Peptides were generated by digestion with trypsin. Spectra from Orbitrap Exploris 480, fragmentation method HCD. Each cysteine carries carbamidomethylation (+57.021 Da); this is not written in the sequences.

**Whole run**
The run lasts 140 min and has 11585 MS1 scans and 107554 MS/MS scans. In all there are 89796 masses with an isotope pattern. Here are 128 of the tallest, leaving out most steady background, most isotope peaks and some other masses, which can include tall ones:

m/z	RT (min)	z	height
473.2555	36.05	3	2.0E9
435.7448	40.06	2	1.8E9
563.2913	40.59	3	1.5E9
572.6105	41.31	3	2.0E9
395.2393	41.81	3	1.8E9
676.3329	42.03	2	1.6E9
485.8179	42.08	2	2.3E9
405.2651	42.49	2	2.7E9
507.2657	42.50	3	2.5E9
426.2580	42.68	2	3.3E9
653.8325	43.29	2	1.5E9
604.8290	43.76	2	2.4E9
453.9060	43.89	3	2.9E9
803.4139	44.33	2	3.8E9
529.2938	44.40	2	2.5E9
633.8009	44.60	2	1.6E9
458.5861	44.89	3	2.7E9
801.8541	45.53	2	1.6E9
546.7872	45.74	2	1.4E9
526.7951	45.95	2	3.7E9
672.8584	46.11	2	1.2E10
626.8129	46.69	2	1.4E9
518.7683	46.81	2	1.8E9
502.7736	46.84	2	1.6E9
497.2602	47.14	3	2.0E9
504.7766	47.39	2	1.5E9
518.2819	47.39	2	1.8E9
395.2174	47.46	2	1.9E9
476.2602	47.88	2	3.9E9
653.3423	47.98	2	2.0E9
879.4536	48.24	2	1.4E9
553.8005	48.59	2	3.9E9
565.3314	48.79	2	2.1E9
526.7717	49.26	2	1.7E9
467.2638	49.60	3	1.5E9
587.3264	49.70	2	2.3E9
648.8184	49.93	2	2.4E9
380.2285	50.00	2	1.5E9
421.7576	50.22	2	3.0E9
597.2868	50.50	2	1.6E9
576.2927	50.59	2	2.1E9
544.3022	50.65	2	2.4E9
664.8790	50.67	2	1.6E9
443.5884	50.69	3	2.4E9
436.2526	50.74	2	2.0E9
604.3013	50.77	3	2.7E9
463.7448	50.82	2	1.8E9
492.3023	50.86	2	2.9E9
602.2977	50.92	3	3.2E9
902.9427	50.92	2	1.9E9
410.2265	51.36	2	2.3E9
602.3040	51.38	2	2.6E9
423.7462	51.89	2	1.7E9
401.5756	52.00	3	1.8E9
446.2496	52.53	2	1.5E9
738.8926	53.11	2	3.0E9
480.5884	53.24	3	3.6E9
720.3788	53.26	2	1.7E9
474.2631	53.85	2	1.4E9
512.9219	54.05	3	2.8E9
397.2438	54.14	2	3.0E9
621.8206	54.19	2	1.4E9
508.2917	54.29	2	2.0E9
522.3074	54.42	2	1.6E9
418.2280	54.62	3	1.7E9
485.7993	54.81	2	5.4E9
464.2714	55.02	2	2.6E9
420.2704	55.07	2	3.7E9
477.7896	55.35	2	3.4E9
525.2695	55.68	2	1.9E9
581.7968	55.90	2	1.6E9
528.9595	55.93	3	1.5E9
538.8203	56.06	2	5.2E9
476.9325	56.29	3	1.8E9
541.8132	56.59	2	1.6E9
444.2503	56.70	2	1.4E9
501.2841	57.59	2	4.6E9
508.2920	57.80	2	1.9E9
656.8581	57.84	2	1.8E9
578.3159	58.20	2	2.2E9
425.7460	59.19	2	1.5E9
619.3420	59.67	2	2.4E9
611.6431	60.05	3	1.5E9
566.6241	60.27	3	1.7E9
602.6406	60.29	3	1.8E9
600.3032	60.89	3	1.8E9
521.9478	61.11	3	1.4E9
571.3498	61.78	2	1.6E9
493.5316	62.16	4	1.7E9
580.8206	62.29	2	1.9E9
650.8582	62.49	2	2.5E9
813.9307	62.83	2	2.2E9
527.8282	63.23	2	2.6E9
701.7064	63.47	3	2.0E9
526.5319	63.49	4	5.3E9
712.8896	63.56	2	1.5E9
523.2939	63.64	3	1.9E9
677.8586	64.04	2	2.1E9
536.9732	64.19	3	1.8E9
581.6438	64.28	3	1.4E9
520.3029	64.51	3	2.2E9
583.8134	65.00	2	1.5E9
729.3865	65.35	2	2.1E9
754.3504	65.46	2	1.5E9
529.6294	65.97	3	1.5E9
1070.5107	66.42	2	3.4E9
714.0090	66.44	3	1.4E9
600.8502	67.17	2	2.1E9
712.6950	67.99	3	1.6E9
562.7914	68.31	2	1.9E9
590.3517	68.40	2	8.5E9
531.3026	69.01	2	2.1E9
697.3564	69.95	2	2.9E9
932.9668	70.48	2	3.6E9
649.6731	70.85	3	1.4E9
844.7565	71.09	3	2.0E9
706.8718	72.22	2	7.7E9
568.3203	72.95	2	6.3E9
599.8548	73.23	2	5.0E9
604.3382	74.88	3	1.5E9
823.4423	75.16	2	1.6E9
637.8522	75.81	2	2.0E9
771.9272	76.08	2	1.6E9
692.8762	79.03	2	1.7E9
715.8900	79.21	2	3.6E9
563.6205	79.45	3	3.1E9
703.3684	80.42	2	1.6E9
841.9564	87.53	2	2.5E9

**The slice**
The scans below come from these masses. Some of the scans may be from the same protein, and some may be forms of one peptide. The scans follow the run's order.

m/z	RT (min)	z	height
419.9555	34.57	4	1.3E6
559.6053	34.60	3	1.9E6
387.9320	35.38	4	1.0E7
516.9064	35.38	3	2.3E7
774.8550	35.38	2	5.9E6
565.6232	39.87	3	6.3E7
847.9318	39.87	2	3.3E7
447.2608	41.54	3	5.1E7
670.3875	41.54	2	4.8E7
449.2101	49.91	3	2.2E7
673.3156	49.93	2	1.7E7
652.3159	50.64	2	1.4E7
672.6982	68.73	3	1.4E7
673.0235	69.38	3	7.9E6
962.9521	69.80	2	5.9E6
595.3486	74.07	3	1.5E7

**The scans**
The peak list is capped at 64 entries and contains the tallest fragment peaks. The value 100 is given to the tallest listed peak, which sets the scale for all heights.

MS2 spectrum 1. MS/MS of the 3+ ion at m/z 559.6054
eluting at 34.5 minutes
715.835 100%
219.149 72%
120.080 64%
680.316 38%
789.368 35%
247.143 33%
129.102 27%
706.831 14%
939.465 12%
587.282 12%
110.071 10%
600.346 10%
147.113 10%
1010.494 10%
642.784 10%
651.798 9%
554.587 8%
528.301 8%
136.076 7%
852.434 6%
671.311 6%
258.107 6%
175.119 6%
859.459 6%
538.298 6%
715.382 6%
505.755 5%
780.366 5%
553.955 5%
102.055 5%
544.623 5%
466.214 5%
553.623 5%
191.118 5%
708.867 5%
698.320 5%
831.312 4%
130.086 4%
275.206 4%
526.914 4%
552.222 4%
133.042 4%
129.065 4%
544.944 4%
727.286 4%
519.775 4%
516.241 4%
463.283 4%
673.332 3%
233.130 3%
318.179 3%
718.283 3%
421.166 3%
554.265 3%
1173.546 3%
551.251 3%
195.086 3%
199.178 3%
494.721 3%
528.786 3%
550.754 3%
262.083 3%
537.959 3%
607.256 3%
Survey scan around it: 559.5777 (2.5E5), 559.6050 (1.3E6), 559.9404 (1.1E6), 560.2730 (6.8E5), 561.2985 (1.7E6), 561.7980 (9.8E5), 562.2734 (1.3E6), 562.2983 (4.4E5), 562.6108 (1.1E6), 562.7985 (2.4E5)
Peptide call: VFAGEYASHDHSTKK
Assignment confidence: 0.99
From: non-reducing end alpha-L-arabinofuranosidase (EAJ06_06930, A0A4Q5HIC7, Bacteroides intestinalis)
Assigned peaks:
  715.84 y13++
  219.15 a2
  120.08 immonium F
  680.32 y12++
  789.37 y14++
  247.14 b2
  129.10 y1-H2O
  706.83 y13-H2O++
  939.47 y8
  587.28 y10++
  110.07 immonium H
  600.35 y5
  147.11 y1
  1010.49 y9
  651.80 y11++
  136.08 immonium Y
  852.43 y7
  671.31 y12-H2O++
  258.11 internal AGE
  715.38 y6
  505.76 y9++
  780.37 y14-H2O++
  102.06 immonium E
  130.09 y1-NH3
  275.21 y2
  129.07 internal AG
  463.28 y4
  318.18 b3
  1173.55 y10

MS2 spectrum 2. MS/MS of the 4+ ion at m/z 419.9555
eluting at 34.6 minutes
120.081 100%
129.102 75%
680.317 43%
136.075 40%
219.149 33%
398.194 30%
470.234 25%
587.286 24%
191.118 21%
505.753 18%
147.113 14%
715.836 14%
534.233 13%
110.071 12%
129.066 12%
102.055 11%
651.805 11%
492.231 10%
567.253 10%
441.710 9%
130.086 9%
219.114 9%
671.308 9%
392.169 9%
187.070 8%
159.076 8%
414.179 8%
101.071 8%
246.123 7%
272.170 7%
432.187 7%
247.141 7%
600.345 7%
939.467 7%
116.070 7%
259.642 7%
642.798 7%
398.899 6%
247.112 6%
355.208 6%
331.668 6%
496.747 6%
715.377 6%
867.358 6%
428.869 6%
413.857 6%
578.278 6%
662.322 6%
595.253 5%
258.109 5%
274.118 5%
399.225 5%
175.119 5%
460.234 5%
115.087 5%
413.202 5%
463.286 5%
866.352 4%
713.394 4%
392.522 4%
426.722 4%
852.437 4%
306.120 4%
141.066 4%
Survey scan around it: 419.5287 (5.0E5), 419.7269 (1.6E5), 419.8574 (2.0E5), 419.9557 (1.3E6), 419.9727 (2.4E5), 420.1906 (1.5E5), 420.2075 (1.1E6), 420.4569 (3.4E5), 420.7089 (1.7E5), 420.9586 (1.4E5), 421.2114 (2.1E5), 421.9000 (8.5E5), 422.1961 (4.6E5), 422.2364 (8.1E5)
The same neutral mass as scan 1, in a different charge state and at about the same time. The peaks in common include that scan's y6, y7, y8, y9++, y10++, y11++, y12++ and y13++.
Peptide call: VFAGEYASHDHSTKK
Assignment confidence: 0.99
From: non-reducing end alpha-L-arabinofuranosidase (EAJ06_06930, A0A4Q5HIC7, Bacteroides intestinalis)
Assigned peaks:
  120.08 immonium F
  129.10 y1-H2O
  680.32 y12++
  136.08 immonium Y
  219.15 a2
  470.23 y8++
  587.29 y10++
  191.12 internal FA-CO
  505.75 y9++
  147.11 y1
  715.84 y13++
  110.07 immonium H
  129.07 internal AG
  102.06 immonium E
  651.81 y11++
  130.09 y1-NH3
  219.11 internal FA
  671.31 y12-H2O++
  187.07 internal GE
  159.08 internal AS
  101.07 internal AG-CO
  247.14 b2
  600.35 y5
  939.47 y8
  642.80 y11-H2O++
  496.75 y9-H2O++
  715.38 y6
  578.28 y10-H2O++
  258.11 internal AGE
  463.29 y4
  426.72 y7++
  852.44 y7
  141.07 internal AS-H2O

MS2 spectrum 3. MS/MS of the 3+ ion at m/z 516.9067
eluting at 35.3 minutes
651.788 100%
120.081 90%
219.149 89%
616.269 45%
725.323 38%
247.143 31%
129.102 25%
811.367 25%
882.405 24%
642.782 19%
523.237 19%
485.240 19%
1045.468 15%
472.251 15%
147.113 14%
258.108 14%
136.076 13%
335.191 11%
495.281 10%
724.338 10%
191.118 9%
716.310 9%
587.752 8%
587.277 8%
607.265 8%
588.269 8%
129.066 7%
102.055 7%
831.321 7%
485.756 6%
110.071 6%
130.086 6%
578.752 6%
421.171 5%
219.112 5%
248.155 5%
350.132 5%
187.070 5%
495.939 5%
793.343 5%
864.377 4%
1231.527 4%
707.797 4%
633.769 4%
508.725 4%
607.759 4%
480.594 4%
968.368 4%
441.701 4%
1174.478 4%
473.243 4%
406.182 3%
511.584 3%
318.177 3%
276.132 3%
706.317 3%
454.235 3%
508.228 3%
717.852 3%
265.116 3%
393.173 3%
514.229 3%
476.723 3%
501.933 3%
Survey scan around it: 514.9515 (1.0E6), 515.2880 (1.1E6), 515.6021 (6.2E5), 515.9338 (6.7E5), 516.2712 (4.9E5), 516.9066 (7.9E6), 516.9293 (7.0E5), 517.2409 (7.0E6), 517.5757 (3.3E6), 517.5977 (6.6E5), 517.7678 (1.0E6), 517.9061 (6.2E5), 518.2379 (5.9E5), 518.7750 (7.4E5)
Relative to scan 2, this peptide measures about 128.09 Da lighter. Recurring here: that scan's b2 and y1. Shifted by that mass: that scan's y4 to 335.19 (y3 here), y5 to 472.25 (y4 here), y6 to 587.28 (y5 here), y7 to 724.34 (y6 here), y8 to 811.37 (y7 here).
Peptide call: VFAGEYASHDHSTK
Assignment confidence: 0.99
From: non-reducing end alpha-L-arabinofuranosidase (EAJ06_06930, A0A4Q5HIC7, Bacteroides intestinalis)
Assigned peaks:
  651.79 y12++
  120.08 immonium F
  219.15 a2
  616.27 y11++
  725.32 y13++
  247.14 b2
  129.10 y1-H2O
  811.37 y7
  882.41 y8
  642.78 y12-H2O++
  523.24 y9++
  1045.47 y9
  472.25 y4
  147.11 y1
  258.11 internal AGE
  136.08 immonium Y
  335.19 y3
  724.34 y6
  191.12 internal FA-CO
  716.31 y13-H2O++
  587.75 y10++
  587.28 y5
  607.27 y11-H2O++
  129.07 internal AG
  102.06 immonium E
  110.07 immonium H
  130.09 y1-NH3
  578.75 y10-H2O++
  421.17 internal AGEY
  219.11 internal FA
  350.13 internal GEY
  187.07 internal GE
  1231.53 y11
  607.76 b11++
  441.70 y8++
  318.18 b3
  276.13 internal FAG
  454.24 y4-H2O
  514.23 y9-H2O++

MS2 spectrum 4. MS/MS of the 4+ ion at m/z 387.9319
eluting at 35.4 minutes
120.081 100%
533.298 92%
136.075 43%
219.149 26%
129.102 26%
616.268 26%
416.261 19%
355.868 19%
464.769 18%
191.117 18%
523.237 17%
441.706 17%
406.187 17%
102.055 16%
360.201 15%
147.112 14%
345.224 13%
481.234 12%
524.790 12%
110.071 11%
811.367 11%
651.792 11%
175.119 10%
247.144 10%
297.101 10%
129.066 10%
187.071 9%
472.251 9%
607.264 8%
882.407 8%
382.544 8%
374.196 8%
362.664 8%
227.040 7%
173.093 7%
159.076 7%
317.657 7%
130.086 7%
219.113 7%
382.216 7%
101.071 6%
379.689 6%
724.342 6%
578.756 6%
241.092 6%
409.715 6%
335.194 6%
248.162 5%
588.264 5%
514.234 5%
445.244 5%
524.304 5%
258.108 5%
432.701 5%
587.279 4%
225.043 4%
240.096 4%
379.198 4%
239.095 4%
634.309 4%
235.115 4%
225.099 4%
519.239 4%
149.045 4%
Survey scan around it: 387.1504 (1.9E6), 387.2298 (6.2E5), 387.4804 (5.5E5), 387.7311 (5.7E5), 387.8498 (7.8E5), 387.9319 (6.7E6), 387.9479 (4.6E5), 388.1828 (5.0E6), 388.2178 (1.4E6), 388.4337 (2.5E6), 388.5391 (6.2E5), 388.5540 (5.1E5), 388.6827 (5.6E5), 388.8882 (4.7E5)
The same neutral mass as scan 3, at another charge and at about the same time. Recurring here: scan 3's y5, y6, y7, y8, y8++, y9++, y11++ and y12++.
Peptide call: VFAGEYASHDHSTK
Assignment confidence: 0.99
From: non-reducing end alpha-L-arabinofuranosidase (EAJ06_06930, A0A4Q5HIC7, Bacteroides intestinalis)
Assigned peaks:
  120.08 immonium F
  136.08 immonium Y
  219.15 a2
  129.10 y1-H2O
  616.27 y11++
  191.12 internal FA-CO
  523.24 y9++
  441.71 y8++
  406.19 y7++
  102.06 immonium E
  147.11 y1
  110.07 immonium H
  811.37 y7
  651.79 y12++
  247.14 b2
  129.07 internal AG
  187.07 internal GE
  472.25 y4
  607.26 y11-H2O++
  882.41 y8
  159.08 internal AS
  130.09 y1-NH3
  219.11 internal FA
  101.07 internal AG-CO
  724.34 y6
  578.76 y10-H2O++
  335.19 y3
  248.16 y2
  514.23 y9-H2O++
  258.11 internal AGE
  432.70 y8-H2O++
  587.28 y5
  240.10 internal AGE-H2O
  225.10 internal SH

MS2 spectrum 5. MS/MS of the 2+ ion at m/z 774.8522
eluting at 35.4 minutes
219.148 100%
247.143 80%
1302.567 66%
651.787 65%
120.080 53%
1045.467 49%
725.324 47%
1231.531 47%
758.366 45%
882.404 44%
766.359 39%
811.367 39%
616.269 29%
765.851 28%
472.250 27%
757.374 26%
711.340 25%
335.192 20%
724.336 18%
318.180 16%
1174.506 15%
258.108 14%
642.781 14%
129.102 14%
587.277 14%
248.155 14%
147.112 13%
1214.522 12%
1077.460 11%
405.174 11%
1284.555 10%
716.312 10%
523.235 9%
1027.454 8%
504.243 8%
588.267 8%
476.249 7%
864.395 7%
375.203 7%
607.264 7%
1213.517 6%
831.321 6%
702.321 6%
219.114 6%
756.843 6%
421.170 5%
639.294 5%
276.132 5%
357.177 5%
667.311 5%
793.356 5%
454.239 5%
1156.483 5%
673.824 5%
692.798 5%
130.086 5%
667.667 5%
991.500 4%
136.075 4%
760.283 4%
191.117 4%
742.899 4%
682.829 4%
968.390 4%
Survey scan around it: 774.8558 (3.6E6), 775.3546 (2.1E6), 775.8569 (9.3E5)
Same neutral mass as scan 3, in a different charge state and at about the same time. Recurring here: scan 3's y7, y8, y9, y9++, y11, y11++, y12++ and y13++.
Peptide call: VFAGEYASHDHSTK
Assignment confidence: 0.90
From: non-reducing end alpha-L-arabinofuranosidase (EAJ06_06930, A0A4Q5HIC7, Bacteroides intestinalis)
Assigned peaks:
  219.15 a2
  247.14 b2
  1302.57 y12
  651.79 y12++
  120.08 immonium F
  1045.47 y9
  725.32 y13++
  1231.53 y11
  882.40 y8
  766.36 prec-H2O++ isotope
  811.37 y7
  616.27 y11++
  765.85 prec-H2O++
  472.25 y4
  335.19 y3
  724.34 y6
  318.18 b3
  1174.51 y10
  258.11 internal AGE
  642.78 y12-H2O++
  129.10 y1-H2O
  587.28 y5
  147.11 y1
  1214.52 b11
  1077.46 b10
  405.17 internal FAGE
  1284.56 y12-H2O
  716.31 y13-H2O++
  523.24 y9++
  1027.45 y9-H2O
  504.24 b5
  476.25 a5
  864.40 y8-H2O
  375.20 b4
  607.26 y11-H2O++
  1213.52 y11-H2O
  219.11 internal FA
  421.17 internal AGEY
  276.13 internal FAG
  667.31 b6
  793.36 y7-H2O
  454.24 y4-H2O
  692.80 b13-H2O++
  130.09 y1-NH3
  136.08 immonium Y
  191.12 internal FA-CO

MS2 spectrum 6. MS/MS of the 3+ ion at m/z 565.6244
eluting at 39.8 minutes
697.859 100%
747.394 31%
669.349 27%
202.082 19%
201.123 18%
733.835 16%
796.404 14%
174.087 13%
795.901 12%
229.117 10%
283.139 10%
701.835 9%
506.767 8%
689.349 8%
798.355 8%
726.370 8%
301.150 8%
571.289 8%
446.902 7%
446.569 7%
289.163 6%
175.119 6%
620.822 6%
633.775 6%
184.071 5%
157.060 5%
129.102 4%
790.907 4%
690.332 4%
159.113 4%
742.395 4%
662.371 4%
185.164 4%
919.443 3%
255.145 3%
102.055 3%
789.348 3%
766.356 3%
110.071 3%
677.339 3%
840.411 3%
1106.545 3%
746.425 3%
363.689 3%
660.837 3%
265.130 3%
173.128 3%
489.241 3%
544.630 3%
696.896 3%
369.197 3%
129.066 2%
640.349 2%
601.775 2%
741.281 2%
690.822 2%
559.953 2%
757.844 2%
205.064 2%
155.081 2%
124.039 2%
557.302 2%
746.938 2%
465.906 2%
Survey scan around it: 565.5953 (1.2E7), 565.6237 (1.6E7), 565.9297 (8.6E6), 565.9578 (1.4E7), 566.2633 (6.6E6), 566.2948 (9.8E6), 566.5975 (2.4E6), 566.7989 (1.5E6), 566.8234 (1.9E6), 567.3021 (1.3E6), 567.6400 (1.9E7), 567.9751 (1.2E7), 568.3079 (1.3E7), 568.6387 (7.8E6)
Peptide call: NSVGPVENRPLNENR
Assignment confidence: 0.99
From: non-reducing end alpha-L-arabinofuranosidase (EAJ06_06930, A0A4Q5HIC7, Bacteroides intestinalis)
Assigned peaks:
  697.86 y12++
  747.39 y13++
  669.35 y11++
  202.08 b2
  201.12 internal VE-CO
  174.09 a2
  229.12 internal VE
  283.14 b3-H2O
  506.77 y8++
  689.35 y12-NH3++
  301.15 b3
  571.29 y9++
  289.16 y2
  175.12 y1
  620.82 y10++
  184.07 b2-H2O
  790.91 y14++
  102.06 immonium E
  660.84 y11-NH3++
  559.95 prec-NH3+++
  155.08 internal GP

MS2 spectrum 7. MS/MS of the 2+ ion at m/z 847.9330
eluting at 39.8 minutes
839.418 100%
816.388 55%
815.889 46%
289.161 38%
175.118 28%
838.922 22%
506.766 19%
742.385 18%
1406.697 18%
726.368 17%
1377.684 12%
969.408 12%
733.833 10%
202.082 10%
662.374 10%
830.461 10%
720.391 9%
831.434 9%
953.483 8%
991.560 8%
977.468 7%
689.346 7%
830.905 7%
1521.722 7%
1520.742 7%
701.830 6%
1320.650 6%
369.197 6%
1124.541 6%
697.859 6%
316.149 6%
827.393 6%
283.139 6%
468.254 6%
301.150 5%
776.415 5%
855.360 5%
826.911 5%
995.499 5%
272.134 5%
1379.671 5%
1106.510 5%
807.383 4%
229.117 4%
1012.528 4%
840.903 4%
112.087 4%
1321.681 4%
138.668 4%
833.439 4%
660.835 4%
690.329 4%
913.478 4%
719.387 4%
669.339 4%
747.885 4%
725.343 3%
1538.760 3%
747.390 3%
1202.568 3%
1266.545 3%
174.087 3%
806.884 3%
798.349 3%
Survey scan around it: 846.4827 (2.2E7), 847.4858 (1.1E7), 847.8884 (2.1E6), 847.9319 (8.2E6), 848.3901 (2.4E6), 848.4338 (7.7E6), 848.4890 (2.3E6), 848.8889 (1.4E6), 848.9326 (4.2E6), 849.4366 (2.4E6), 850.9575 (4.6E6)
Same neutral mass as scan 6, in a different charge state and at about the same time. The peaks in common include scan 6's b2, b3, y1, y2, y8++, y12++ and y13++.
Peptide call: NSVGPVENRPLNENR
Assignment confidence: 0.99
From: non-reducing end alpha-L-arabinofuranosidase (EAJ06_06930, A0A4Q5HIC7, Bacteroides intestinalis)
Assigned peaks:
  839.42 prec-NH3++
  289.16 y2
  175.12 y1
  838.92 prec-H2O++
  506.77 y8++
  742.39 y6
  1406.70 b13
  1377.68 y12-NH3
  202.08 b2
  953.48 b9
  689.35 y12-NH3++
  1520.74 b14
  1124.54 y9-NH3
  697.86 y12++
  283.14 b3-H2O
  301.15 b3
  995.50 y8-NH3
  272.13 y2-NH3
  1012.53 y8
  112.09 immonium R-NH3
  660.84 y11-NH3++
  747.89 y13++ isotope
  747.39 y13++
  174.09 a2
Further peaks fit a co-eluting peptide: VESLCEHNPM(ox)LGHR, charge 2, m/z 847.89; its peaks: b2 229.12, b3 316.15, y3 369.20, y6 726.37, b7 855.36, b8 969.41, y8 977.47, y9 1106.51, y10 1266.55

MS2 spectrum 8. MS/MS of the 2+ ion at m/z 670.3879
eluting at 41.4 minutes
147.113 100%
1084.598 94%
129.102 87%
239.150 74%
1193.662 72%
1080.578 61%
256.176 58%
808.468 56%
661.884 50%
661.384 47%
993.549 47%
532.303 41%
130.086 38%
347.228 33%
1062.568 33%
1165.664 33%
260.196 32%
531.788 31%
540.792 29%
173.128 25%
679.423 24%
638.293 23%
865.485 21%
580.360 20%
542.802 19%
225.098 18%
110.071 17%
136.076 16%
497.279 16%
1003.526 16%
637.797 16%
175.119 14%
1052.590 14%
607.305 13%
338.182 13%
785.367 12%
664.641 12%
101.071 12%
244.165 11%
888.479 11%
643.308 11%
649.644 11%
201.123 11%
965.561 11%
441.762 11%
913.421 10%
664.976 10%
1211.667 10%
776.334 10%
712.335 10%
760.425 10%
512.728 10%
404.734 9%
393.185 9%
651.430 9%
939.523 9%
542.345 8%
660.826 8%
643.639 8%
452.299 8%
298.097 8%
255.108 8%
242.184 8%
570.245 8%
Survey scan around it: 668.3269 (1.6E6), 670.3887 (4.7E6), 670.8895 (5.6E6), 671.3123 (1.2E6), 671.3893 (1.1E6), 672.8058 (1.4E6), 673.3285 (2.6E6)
Peptide call: VRPVQVEGQSLK
Assignment confidence: 0.99
From: non-reducing end alpha-L-arabinofuranosidase (EAJ06_06930, A0A4Q5HIC7, Bacteroides intestinalis)
Assigned peaks:
  147.11 y1
  1084.60 y10
  129.10 y1-H2O
  239.15 b2-NH3
  1193.66 b11
  1080.58 b10
  256.18 b2
  808.47 b7
  661.88 prec-H2O++ isotope
  661.38 prec-H2O++
  993.55 b9
  532.30 y5
  130.09 y1-NH3
  347.23 y3
  1062.57 b10-H2O
  1165.66 a11
  260.20 y2
  531.79 b10-H2O++
  540.79 b10++
  173.13 internal SL-CO
  679.42 b6
  865.49 b8
  580.36 b5
  542.80 y10++
  497.28 b9++
  1052.59 a10
  101.07 immonium Q
  888.48 y8
  201.12 internal SL
  760.43 y7
  404.73 b7++
  651.43 a6
  452.30 b4
  242.18 y2-H2O

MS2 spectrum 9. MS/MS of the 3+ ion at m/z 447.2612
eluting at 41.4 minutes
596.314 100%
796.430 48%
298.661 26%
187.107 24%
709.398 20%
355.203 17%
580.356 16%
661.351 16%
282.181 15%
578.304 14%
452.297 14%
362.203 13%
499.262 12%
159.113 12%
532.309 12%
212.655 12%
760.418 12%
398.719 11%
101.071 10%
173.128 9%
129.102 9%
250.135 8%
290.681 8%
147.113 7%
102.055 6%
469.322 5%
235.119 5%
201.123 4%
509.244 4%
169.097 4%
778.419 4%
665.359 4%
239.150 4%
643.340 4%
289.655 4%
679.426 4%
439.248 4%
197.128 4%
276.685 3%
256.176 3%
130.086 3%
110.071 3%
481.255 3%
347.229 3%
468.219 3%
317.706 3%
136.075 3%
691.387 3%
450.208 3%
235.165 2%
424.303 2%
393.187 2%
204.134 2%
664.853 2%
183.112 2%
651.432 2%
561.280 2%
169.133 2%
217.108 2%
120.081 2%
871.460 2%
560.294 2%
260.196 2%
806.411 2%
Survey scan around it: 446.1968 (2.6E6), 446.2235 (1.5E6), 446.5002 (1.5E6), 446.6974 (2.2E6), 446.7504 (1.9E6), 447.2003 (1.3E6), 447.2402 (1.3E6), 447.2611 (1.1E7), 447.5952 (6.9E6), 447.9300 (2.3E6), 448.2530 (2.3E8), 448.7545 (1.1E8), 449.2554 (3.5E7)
Same neutral mass as scan 8, in a different charge state and at about the same time. Shared peaks include scan 8's b4, b5, b6, y1, y2, y3, y5 and y7.
Peptide call: VRPVQVEGQSLK
Assignment confidence: 0.99
From: non-reducing end alpha-L-arabinofuranosidase (EAJ06_06930, A0A4Q5HIC7, Bacteroides intestinalis)
Assigned peaks:
  580.36 b5
  661.35 y6
  452.30 b4
  362.20 y10+++
  532.31 y5
  760.42 y7
  101.07 immonium Q
  129.10 y1-H2O
  290.68 b5++
  147.11 y1
  102.06 immonium E
  239.15 b2-NH3
  643.34 y6-H2O
  679.43 b6
  256.18 b2
  130.09 y1-NH3
  347.23 y3
  424.30 a4
  651.43 a6
  120.08 b2-NH3++
  260.20 y2

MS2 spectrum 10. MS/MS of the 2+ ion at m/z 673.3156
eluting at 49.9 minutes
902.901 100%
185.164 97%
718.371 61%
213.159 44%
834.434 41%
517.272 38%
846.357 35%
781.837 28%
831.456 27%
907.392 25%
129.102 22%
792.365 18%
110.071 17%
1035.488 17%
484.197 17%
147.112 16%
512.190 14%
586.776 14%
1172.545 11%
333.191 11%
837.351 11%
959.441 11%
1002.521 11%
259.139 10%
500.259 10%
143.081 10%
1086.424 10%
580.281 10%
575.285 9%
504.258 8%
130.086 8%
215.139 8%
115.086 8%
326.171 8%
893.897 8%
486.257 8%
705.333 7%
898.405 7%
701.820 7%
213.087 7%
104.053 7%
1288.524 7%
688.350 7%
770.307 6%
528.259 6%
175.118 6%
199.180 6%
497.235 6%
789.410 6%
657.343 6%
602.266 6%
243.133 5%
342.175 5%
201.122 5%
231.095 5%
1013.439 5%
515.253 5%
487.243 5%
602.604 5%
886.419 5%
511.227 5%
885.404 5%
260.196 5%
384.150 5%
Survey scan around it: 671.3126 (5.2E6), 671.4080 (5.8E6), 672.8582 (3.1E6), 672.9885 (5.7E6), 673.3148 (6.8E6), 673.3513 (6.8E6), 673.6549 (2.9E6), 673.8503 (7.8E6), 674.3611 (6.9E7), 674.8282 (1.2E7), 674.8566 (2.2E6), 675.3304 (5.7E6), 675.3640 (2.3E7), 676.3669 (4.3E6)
Peptide call: ADMGHPESFNLK
Assignment confidence: 0.90
From: non-reducing end alpha-L-arabinofuranosidase (EAJ06_06930, A0A4Q5HIC7, Bacteroides intestinalis)
Assigned peaks:
  834.43 y7
  129.10 y1-H2O
  110.07 immonium H
  484.20 a5
  147.11 y1
  512.19 b5
  1086.42 b10
  580.28 y10++
  130.09 y1-NH3
  104.05 immonium M
  260.20 y2

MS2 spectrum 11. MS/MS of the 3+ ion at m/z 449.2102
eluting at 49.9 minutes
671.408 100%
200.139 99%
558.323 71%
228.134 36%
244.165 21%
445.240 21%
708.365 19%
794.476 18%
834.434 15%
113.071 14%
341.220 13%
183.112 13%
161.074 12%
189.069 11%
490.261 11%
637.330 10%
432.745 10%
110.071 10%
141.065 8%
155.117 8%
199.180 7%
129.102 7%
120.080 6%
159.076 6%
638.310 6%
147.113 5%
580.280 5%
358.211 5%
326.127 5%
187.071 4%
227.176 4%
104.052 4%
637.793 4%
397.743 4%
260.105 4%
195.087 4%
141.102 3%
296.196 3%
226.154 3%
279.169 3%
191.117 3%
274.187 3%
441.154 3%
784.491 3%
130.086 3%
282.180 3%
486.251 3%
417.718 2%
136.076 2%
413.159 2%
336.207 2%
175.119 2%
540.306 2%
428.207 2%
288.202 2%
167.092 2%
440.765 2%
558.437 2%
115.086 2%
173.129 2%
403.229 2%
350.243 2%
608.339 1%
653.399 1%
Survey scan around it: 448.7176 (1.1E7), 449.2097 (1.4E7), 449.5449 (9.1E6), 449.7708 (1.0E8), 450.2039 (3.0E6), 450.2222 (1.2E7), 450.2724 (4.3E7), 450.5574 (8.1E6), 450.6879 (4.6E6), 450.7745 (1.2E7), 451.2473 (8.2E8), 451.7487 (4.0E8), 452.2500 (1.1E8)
The same neutral mass as scan 10, at another charge and at about the same time. Recurring here: that scan's y1, y7 and y10++.
Peptide call: ADMGHPESFNLK
Assignment confidence: 0.90
From: non-reducing end alpha-L-arabinofuranosidase (EAJ06_06930, A0A4Q5HIC7, Bacteroides intestinalis)
Assigned peaks:
  834.43 y7
  110.07 immonium H
  129.10 y1-H2O
  120.08 immonium F
  159.08 a2
  147.11 y1
  580.28 y10++
  187.07 b2
  104.05 immonium M
  637.79 y11++
  130.09 y1-NH3
  486.25 y8++
  417.72 y7++
  413.16 b8++
  608.34 y5
Further peaks fit a co-eluting peptide: GMAFSEVR, charge 2, m/z 448.72; its peaks: y1 175.12, b2 189.07, b3 260.11, y2 274.19, y3 403.23, y4 490.26, y5 637.33, y6 708.37

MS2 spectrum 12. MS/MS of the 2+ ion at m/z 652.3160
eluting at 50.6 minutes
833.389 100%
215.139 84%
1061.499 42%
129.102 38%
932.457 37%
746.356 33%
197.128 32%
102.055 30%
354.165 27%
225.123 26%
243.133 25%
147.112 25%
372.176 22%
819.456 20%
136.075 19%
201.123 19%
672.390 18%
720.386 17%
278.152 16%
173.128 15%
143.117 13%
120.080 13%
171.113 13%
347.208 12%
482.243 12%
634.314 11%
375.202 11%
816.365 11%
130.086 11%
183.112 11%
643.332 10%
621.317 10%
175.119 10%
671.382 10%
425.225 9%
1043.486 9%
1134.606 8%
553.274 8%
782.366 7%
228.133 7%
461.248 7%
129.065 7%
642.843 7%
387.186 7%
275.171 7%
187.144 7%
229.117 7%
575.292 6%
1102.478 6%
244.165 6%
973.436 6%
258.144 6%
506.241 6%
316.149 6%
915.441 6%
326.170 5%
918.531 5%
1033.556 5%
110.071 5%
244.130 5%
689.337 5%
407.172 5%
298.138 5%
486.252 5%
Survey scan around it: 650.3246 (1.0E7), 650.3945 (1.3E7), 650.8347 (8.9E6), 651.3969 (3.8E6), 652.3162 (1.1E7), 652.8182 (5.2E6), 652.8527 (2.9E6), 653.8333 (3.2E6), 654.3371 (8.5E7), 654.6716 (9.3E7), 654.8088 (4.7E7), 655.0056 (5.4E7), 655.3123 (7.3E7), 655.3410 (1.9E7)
Peptide call: EIEVSGNNWQK
Assignment confidence: 0.99
From: non-reducing end alpha-L-arabinofuranosidase (EAJ06_06930, A0A4Q5HIC7, Bacteroides intestinalis)
Assigned peaks:
  833.39 y7
  215.14 a2
  1061.50 y9
  129.10 y1-H2O
  932.46 y8
  746.36 y6
  102.06 a1
  354.17 b3-H2O
  225.12 b2-H2O
  243.13 b2
  147.11 y1
  372.18 b3
  201.12 internal EV-CO
  816.37 y7-NH3
  130.09 y1-NH3
  1043.49 y9-H2O
  461.25 y3
  275.17 y2
  229.12 internal EV
  575.29 y4
  258.14 y2-NH3
  316.15 internal EVS
  244.13 internal VSG
  689.34 y5
  298.14 internal EVS-H2O
Further peaks fit a co-eluting peptide: AVTDVVVTSTNAK, charge 2, m/z 652.85; its peaks: b2 171.11, b4 387.19, b5 486.25, y6 621.32, y7 720.39, y8 819.46, y10 1033.56, y11 1134.61

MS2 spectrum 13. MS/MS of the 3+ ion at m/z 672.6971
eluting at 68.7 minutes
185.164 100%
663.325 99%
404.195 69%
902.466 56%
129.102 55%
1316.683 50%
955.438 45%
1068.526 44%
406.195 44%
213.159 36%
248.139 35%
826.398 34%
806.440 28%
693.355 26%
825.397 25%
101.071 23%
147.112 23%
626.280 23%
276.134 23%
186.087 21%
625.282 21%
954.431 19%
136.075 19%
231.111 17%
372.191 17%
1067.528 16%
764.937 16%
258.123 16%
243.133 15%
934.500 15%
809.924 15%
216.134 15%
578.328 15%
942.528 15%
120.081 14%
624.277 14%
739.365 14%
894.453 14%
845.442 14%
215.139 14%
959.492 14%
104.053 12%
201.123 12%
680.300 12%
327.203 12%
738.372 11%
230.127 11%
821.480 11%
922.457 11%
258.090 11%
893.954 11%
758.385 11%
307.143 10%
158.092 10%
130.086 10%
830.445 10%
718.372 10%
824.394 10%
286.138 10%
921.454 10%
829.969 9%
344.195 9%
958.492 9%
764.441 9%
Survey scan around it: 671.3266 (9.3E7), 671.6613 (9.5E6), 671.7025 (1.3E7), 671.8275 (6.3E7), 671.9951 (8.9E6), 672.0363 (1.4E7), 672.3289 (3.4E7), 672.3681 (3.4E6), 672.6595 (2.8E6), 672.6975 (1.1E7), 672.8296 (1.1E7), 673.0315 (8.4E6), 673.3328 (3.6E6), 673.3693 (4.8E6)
Peptide call: LVNASSKPADVQIDFNGLK
Assignment confidence: 0.99
From: non-reducing end alpha-L-arabinofuranosidase (EAJ06_06930, A0A4Q5HIC7, Bacteroides intestinalis)
Assigned peaks:
  185.16 a2
  902.47 y17++
  129.10 y1-H2O
  1316.68 y12
  213.16 b2
  806.44 y7
  693.36 y6
  101.07 immonium Q
  147.11 y1
  934.50 y8
  809.92 y15++
  216.13 y4++
  578.33 y5
  120.08 immonium F
  894.45 y17-NH3++ isotope
  845.44 y16++
  327.20 b3
  893.95 y17-NH3++
  130.09 y1-NH3
  286.14 internal ADV
Further peaks fit a co-eluting peptide: QFIESLGYPCK, charge 2, m/z 671.33; its peaks: b2 276.13, y2 307.14, y3 404.20, y5 624.28, b6 718.37, y7 824.39

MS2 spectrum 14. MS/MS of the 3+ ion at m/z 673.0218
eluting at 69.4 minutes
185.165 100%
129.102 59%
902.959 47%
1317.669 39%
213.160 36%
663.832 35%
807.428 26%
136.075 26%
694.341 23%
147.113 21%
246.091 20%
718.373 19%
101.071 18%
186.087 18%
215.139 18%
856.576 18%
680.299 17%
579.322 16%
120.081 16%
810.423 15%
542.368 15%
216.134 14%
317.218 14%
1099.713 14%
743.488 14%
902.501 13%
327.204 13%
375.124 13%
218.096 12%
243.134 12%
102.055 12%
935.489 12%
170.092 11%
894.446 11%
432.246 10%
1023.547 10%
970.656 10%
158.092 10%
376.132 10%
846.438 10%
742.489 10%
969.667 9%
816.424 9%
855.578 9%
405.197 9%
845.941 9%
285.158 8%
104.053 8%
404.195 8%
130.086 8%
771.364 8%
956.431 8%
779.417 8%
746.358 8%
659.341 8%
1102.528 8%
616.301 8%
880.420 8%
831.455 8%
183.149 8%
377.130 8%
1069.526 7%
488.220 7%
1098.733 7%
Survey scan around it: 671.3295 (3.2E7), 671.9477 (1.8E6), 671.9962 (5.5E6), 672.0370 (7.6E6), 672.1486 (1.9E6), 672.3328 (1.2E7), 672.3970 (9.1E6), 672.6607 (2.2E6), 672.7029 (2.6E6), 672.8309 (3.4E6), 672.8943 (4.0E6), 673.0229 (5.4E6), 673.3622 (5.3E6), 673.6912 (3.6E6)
Compared with scan 13, the neutral mass is about 0.97 Da heavier. Shared peaks include that scan's b2, b3 and y1. Moved by the same mass, divided by the ion's charge: scan 13's y6 to 694.34, y7 to 807.43, y8 to 935.49, y12 to 1317.67, y15++ to 810.42.
Peptide call: LVNASSKPADVQIDFN(deam)GLK
Assignment confidence: 0.99
From: non-reducing end alpha-L-arabinofuranosidase (EAJ06_06930, A0A4Q5HIC7, Bacteroides intestinalis)
Assigned peaks:
  185.17 a2
  129.10 y1-H2O
  902.96 y17++
  1317.67 y12
  213.16 b2
  807.43 y7
  694.34 y6
  147.11 y1
  101.07 immonium Q
  186.09 internal NA
  579.32 y5
  120.08 immonium F
  810.42 y15++
  216.13 internal SK
  317.22 y3
  327.20 b3
  935.49 y8
  894.45 y17-NH3++
  432.25 y4
  158.09 internal NA-CO
  846.44 y16++ isotope
  845.94 y16++
  285.16 internal VNA
  130.09 y1-NH3
  659.34 y12++

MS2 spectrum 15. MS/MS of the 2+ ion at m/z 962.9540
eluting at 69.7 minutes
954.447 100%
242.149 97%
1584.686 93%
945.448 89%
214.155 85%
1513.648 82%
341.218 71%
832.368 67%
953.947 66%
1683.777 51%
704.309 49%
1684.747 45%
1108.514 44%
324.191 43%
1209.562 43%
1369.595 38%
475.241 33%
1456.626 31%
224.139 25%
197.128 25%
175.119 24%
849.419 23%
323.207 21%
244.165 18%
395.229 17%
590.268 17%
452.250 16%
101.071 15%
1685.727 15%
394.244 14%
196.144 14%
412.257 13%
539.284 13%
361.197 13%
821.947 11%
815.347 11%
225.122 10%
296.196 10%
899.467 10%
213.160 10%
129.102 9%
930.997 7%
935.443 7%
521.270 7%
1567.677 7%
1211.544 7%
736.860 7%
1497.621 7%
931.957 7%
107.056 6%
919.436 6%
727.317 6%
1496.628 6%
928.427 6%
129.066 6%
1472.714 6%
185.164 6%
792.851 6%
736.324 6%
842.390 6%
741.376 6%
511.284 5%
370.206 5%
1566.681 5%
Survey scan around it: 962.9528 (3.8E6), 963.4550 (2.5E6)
Peptide call: QLVAGSCTYLQNDNWR
Assignment confidence: 0.99
From: non-reducing end alpha-L-arabinofuranosidase (EAJ06_06930, A0A4Q5HIC7, Bacteroides intestinalis)
Assigned peaks:
  954.45 prec-H2O++ isotope
  242.15 b2
  1584.69 y13
  945.45 y7
  214.16 a2
  1513.65 y12
  341.22 b3
  832.37 y6
  953.95 prec-H2O++
  704.31 y5
  1108.51 y8
  324.19 b3-NH3
  1209.56 y9
  1369.60 y10
  475.24 y3
  1456.63 y11
  224.14 b2-H2O
  175.12 y1
  323.21 b3-H2O
  395.23 b4-NH3
  590.27 y4
  452.25 b5-NH3
  101.07 a1
  394.24 b4-H2O
  412.26 b4
  539.28 b6-NH3
  361.20 y2
  815.35 y6-NH3
  225.12 b2-NH3
  213.16 internal LV
  1567.68 y13-H2O isotope
  1497.62 y12-NH3 isotope
  1496.63 y12-NH3
  928.43 y7-NH3
  129.07 internal AG
  185.16 internal LV-CO
  792.85 y13++
  1566.68 y13-H2O

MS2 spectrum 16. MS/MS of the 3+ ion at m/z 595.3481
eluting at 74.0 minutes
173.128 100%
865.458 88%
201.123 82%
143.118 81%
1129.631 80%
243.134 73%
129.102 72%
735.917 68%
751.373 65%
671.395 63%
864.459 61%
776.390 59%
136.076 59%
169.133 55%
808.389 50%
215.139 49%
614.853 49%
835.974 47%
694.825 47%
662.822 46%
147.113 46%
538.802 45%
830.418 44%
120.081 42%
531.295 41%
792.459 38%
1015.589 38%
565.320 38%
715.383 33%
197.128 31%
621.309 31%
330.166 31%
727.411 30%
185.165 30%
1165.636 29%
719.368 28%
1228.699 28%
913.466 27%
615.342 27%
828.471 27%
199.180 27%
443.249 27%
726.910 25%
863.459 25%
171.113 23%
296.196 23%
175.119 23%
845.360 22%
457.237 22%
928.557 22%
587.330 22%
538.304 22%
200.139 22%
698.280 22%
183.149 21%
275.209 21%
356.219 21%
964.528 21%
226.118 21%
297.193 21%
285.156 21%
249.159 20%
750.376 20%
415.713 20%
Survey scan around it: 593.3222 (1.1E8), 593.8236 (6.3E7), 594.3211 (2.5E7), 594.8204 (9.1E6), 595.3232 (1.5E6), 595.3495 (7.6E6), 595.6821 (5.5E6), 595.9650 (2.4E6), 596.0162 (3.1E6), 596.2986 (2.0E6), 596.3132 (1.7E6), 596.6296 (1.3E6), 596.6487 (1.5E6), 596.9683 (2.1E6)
Peptide call: LSIELVNSNAQNLLKK
Assignment confidence: 0.99
From: non-reducing end alpha-L-arabinofuranosidase (EAJ06_06930, A0A4Q5HIC7, Bacteroides intestinalis)
Assigned peaks:
  173.13 a2
  201.12 b2
  1129.63 y10
  129.10 y1-H2O
  735.92 y13++
  671.40 y12++
  614.85 y11++
  835.97 y15++
  147.11 y1
  792.46 y14++
  1015.59 y9
  565.32 y10++
  330.17 internal SIE
  727.41 y13-H2O++ isotope
  1228.70 y11
  443.25 b4
  726.91 y13-H2O++
  296.20 b3-H2O
  928.56 y8
  275.21 y2
  356.22 internal IEL
Further peaks fit a co-eluting peptide: HDANIM(ox)FLIQQANVR, charge 3, m/z 595.97; its peaks: y1 175.12, y5 587.33, y6 715.38, y7 828.47, b7 845.36

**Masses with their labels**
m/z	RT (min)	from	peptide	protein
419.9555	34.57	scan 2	VFAGEYASHDHSTKK	non-reducing end alpha-L-arabinofuranosidase (A0A4Q5HIC7)
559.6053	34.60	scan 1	VFAGEYASHDHSTKK	non-reducing end alpha-L-arabinofuranosidase (A0A4Q5HIC7)
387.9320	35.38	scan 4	VFAGEYASHDHSTK	non-reducing end alpha-L-arabinofuranosidase (A0A4Q5HIC7)
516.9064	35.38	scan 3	VFAGEYASHDHSTK	non-reducing end alpha-L-arabinofuranosidase (A0A4Q5HIC7)
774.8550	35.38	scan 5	VFAGEYASHDHSTK	non-reducing end alpha-L-arabinofuranosidase (A0A4Q5HIC7)
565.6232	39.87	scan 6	NSVGPVENRPLNENR	non-reducing end alpha-L-arabinofuranosidase (A0A4Q5HIC7)
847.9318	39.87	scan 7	NSVGPVENRPLNENR	non-reducing end alpha-L-arabinofuranosidase (A0A4Q5HIC7)
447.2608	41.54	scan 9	VRPVQVEGQSLK	non-reducing end alpha-L-arabinofuranosidase (A0A4Q5HIC7)
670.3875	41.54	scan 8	VRPVQVEGQSLK	non-reducing end alpha-L-arabinofuranosidase (A0A4Q5HIC7)
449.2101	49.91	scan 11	ADMGHPESFNLK	non-reducing end alpha-L-arabinofuranosidase (A0A4Q5HIC7)
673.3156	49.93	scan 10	ADMGHPESFNLK	non-reducing end alpha-L-arabinofuranosidase (A0A4Q5HIC7)
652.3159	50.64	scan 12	EIEVSGNNWQK	non-reducing end alpha-L-arabinofuranosidase (A0A4Q5HIC7)
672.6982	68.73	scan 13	LVNASSKPADVQIDFNGLK	non-reducing end alpha-L-arabinofuranosidase (A0A4Q5HIC7)
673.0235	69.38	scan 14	LVNASSKPADVQIDFN(deam)GLK	non-reducing end alpha-L-arabinofuranosidase (A0A4Q5HIC7)
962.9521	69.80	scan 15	QLVAGSCTYLQNDNWR	non-reducing end alpha-L-arabinofuranosidase (A0A4Q5HIC7)
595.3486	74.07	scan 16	LSIELVNSNAQNLLKK	non-reducing end alpha-L-arabinofuranosidase (A0A4Q5HIC7)

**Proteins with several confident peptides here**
- Scans 1, 2, 3, 4, 5, 6, 7, 8, 9, 10, 11, 12, 13, 14, 15 and 16: 9 peptides of non-reducing end alpha-L-arabinofuranosidase (EAJ06_06930, A0A4Q5HIC7, Bacteroides intestinalis). These scans cover residues 140-166, 249-263, 348-359, 448-462, 568-586, 589-604 and 618-629 of its 643 residues.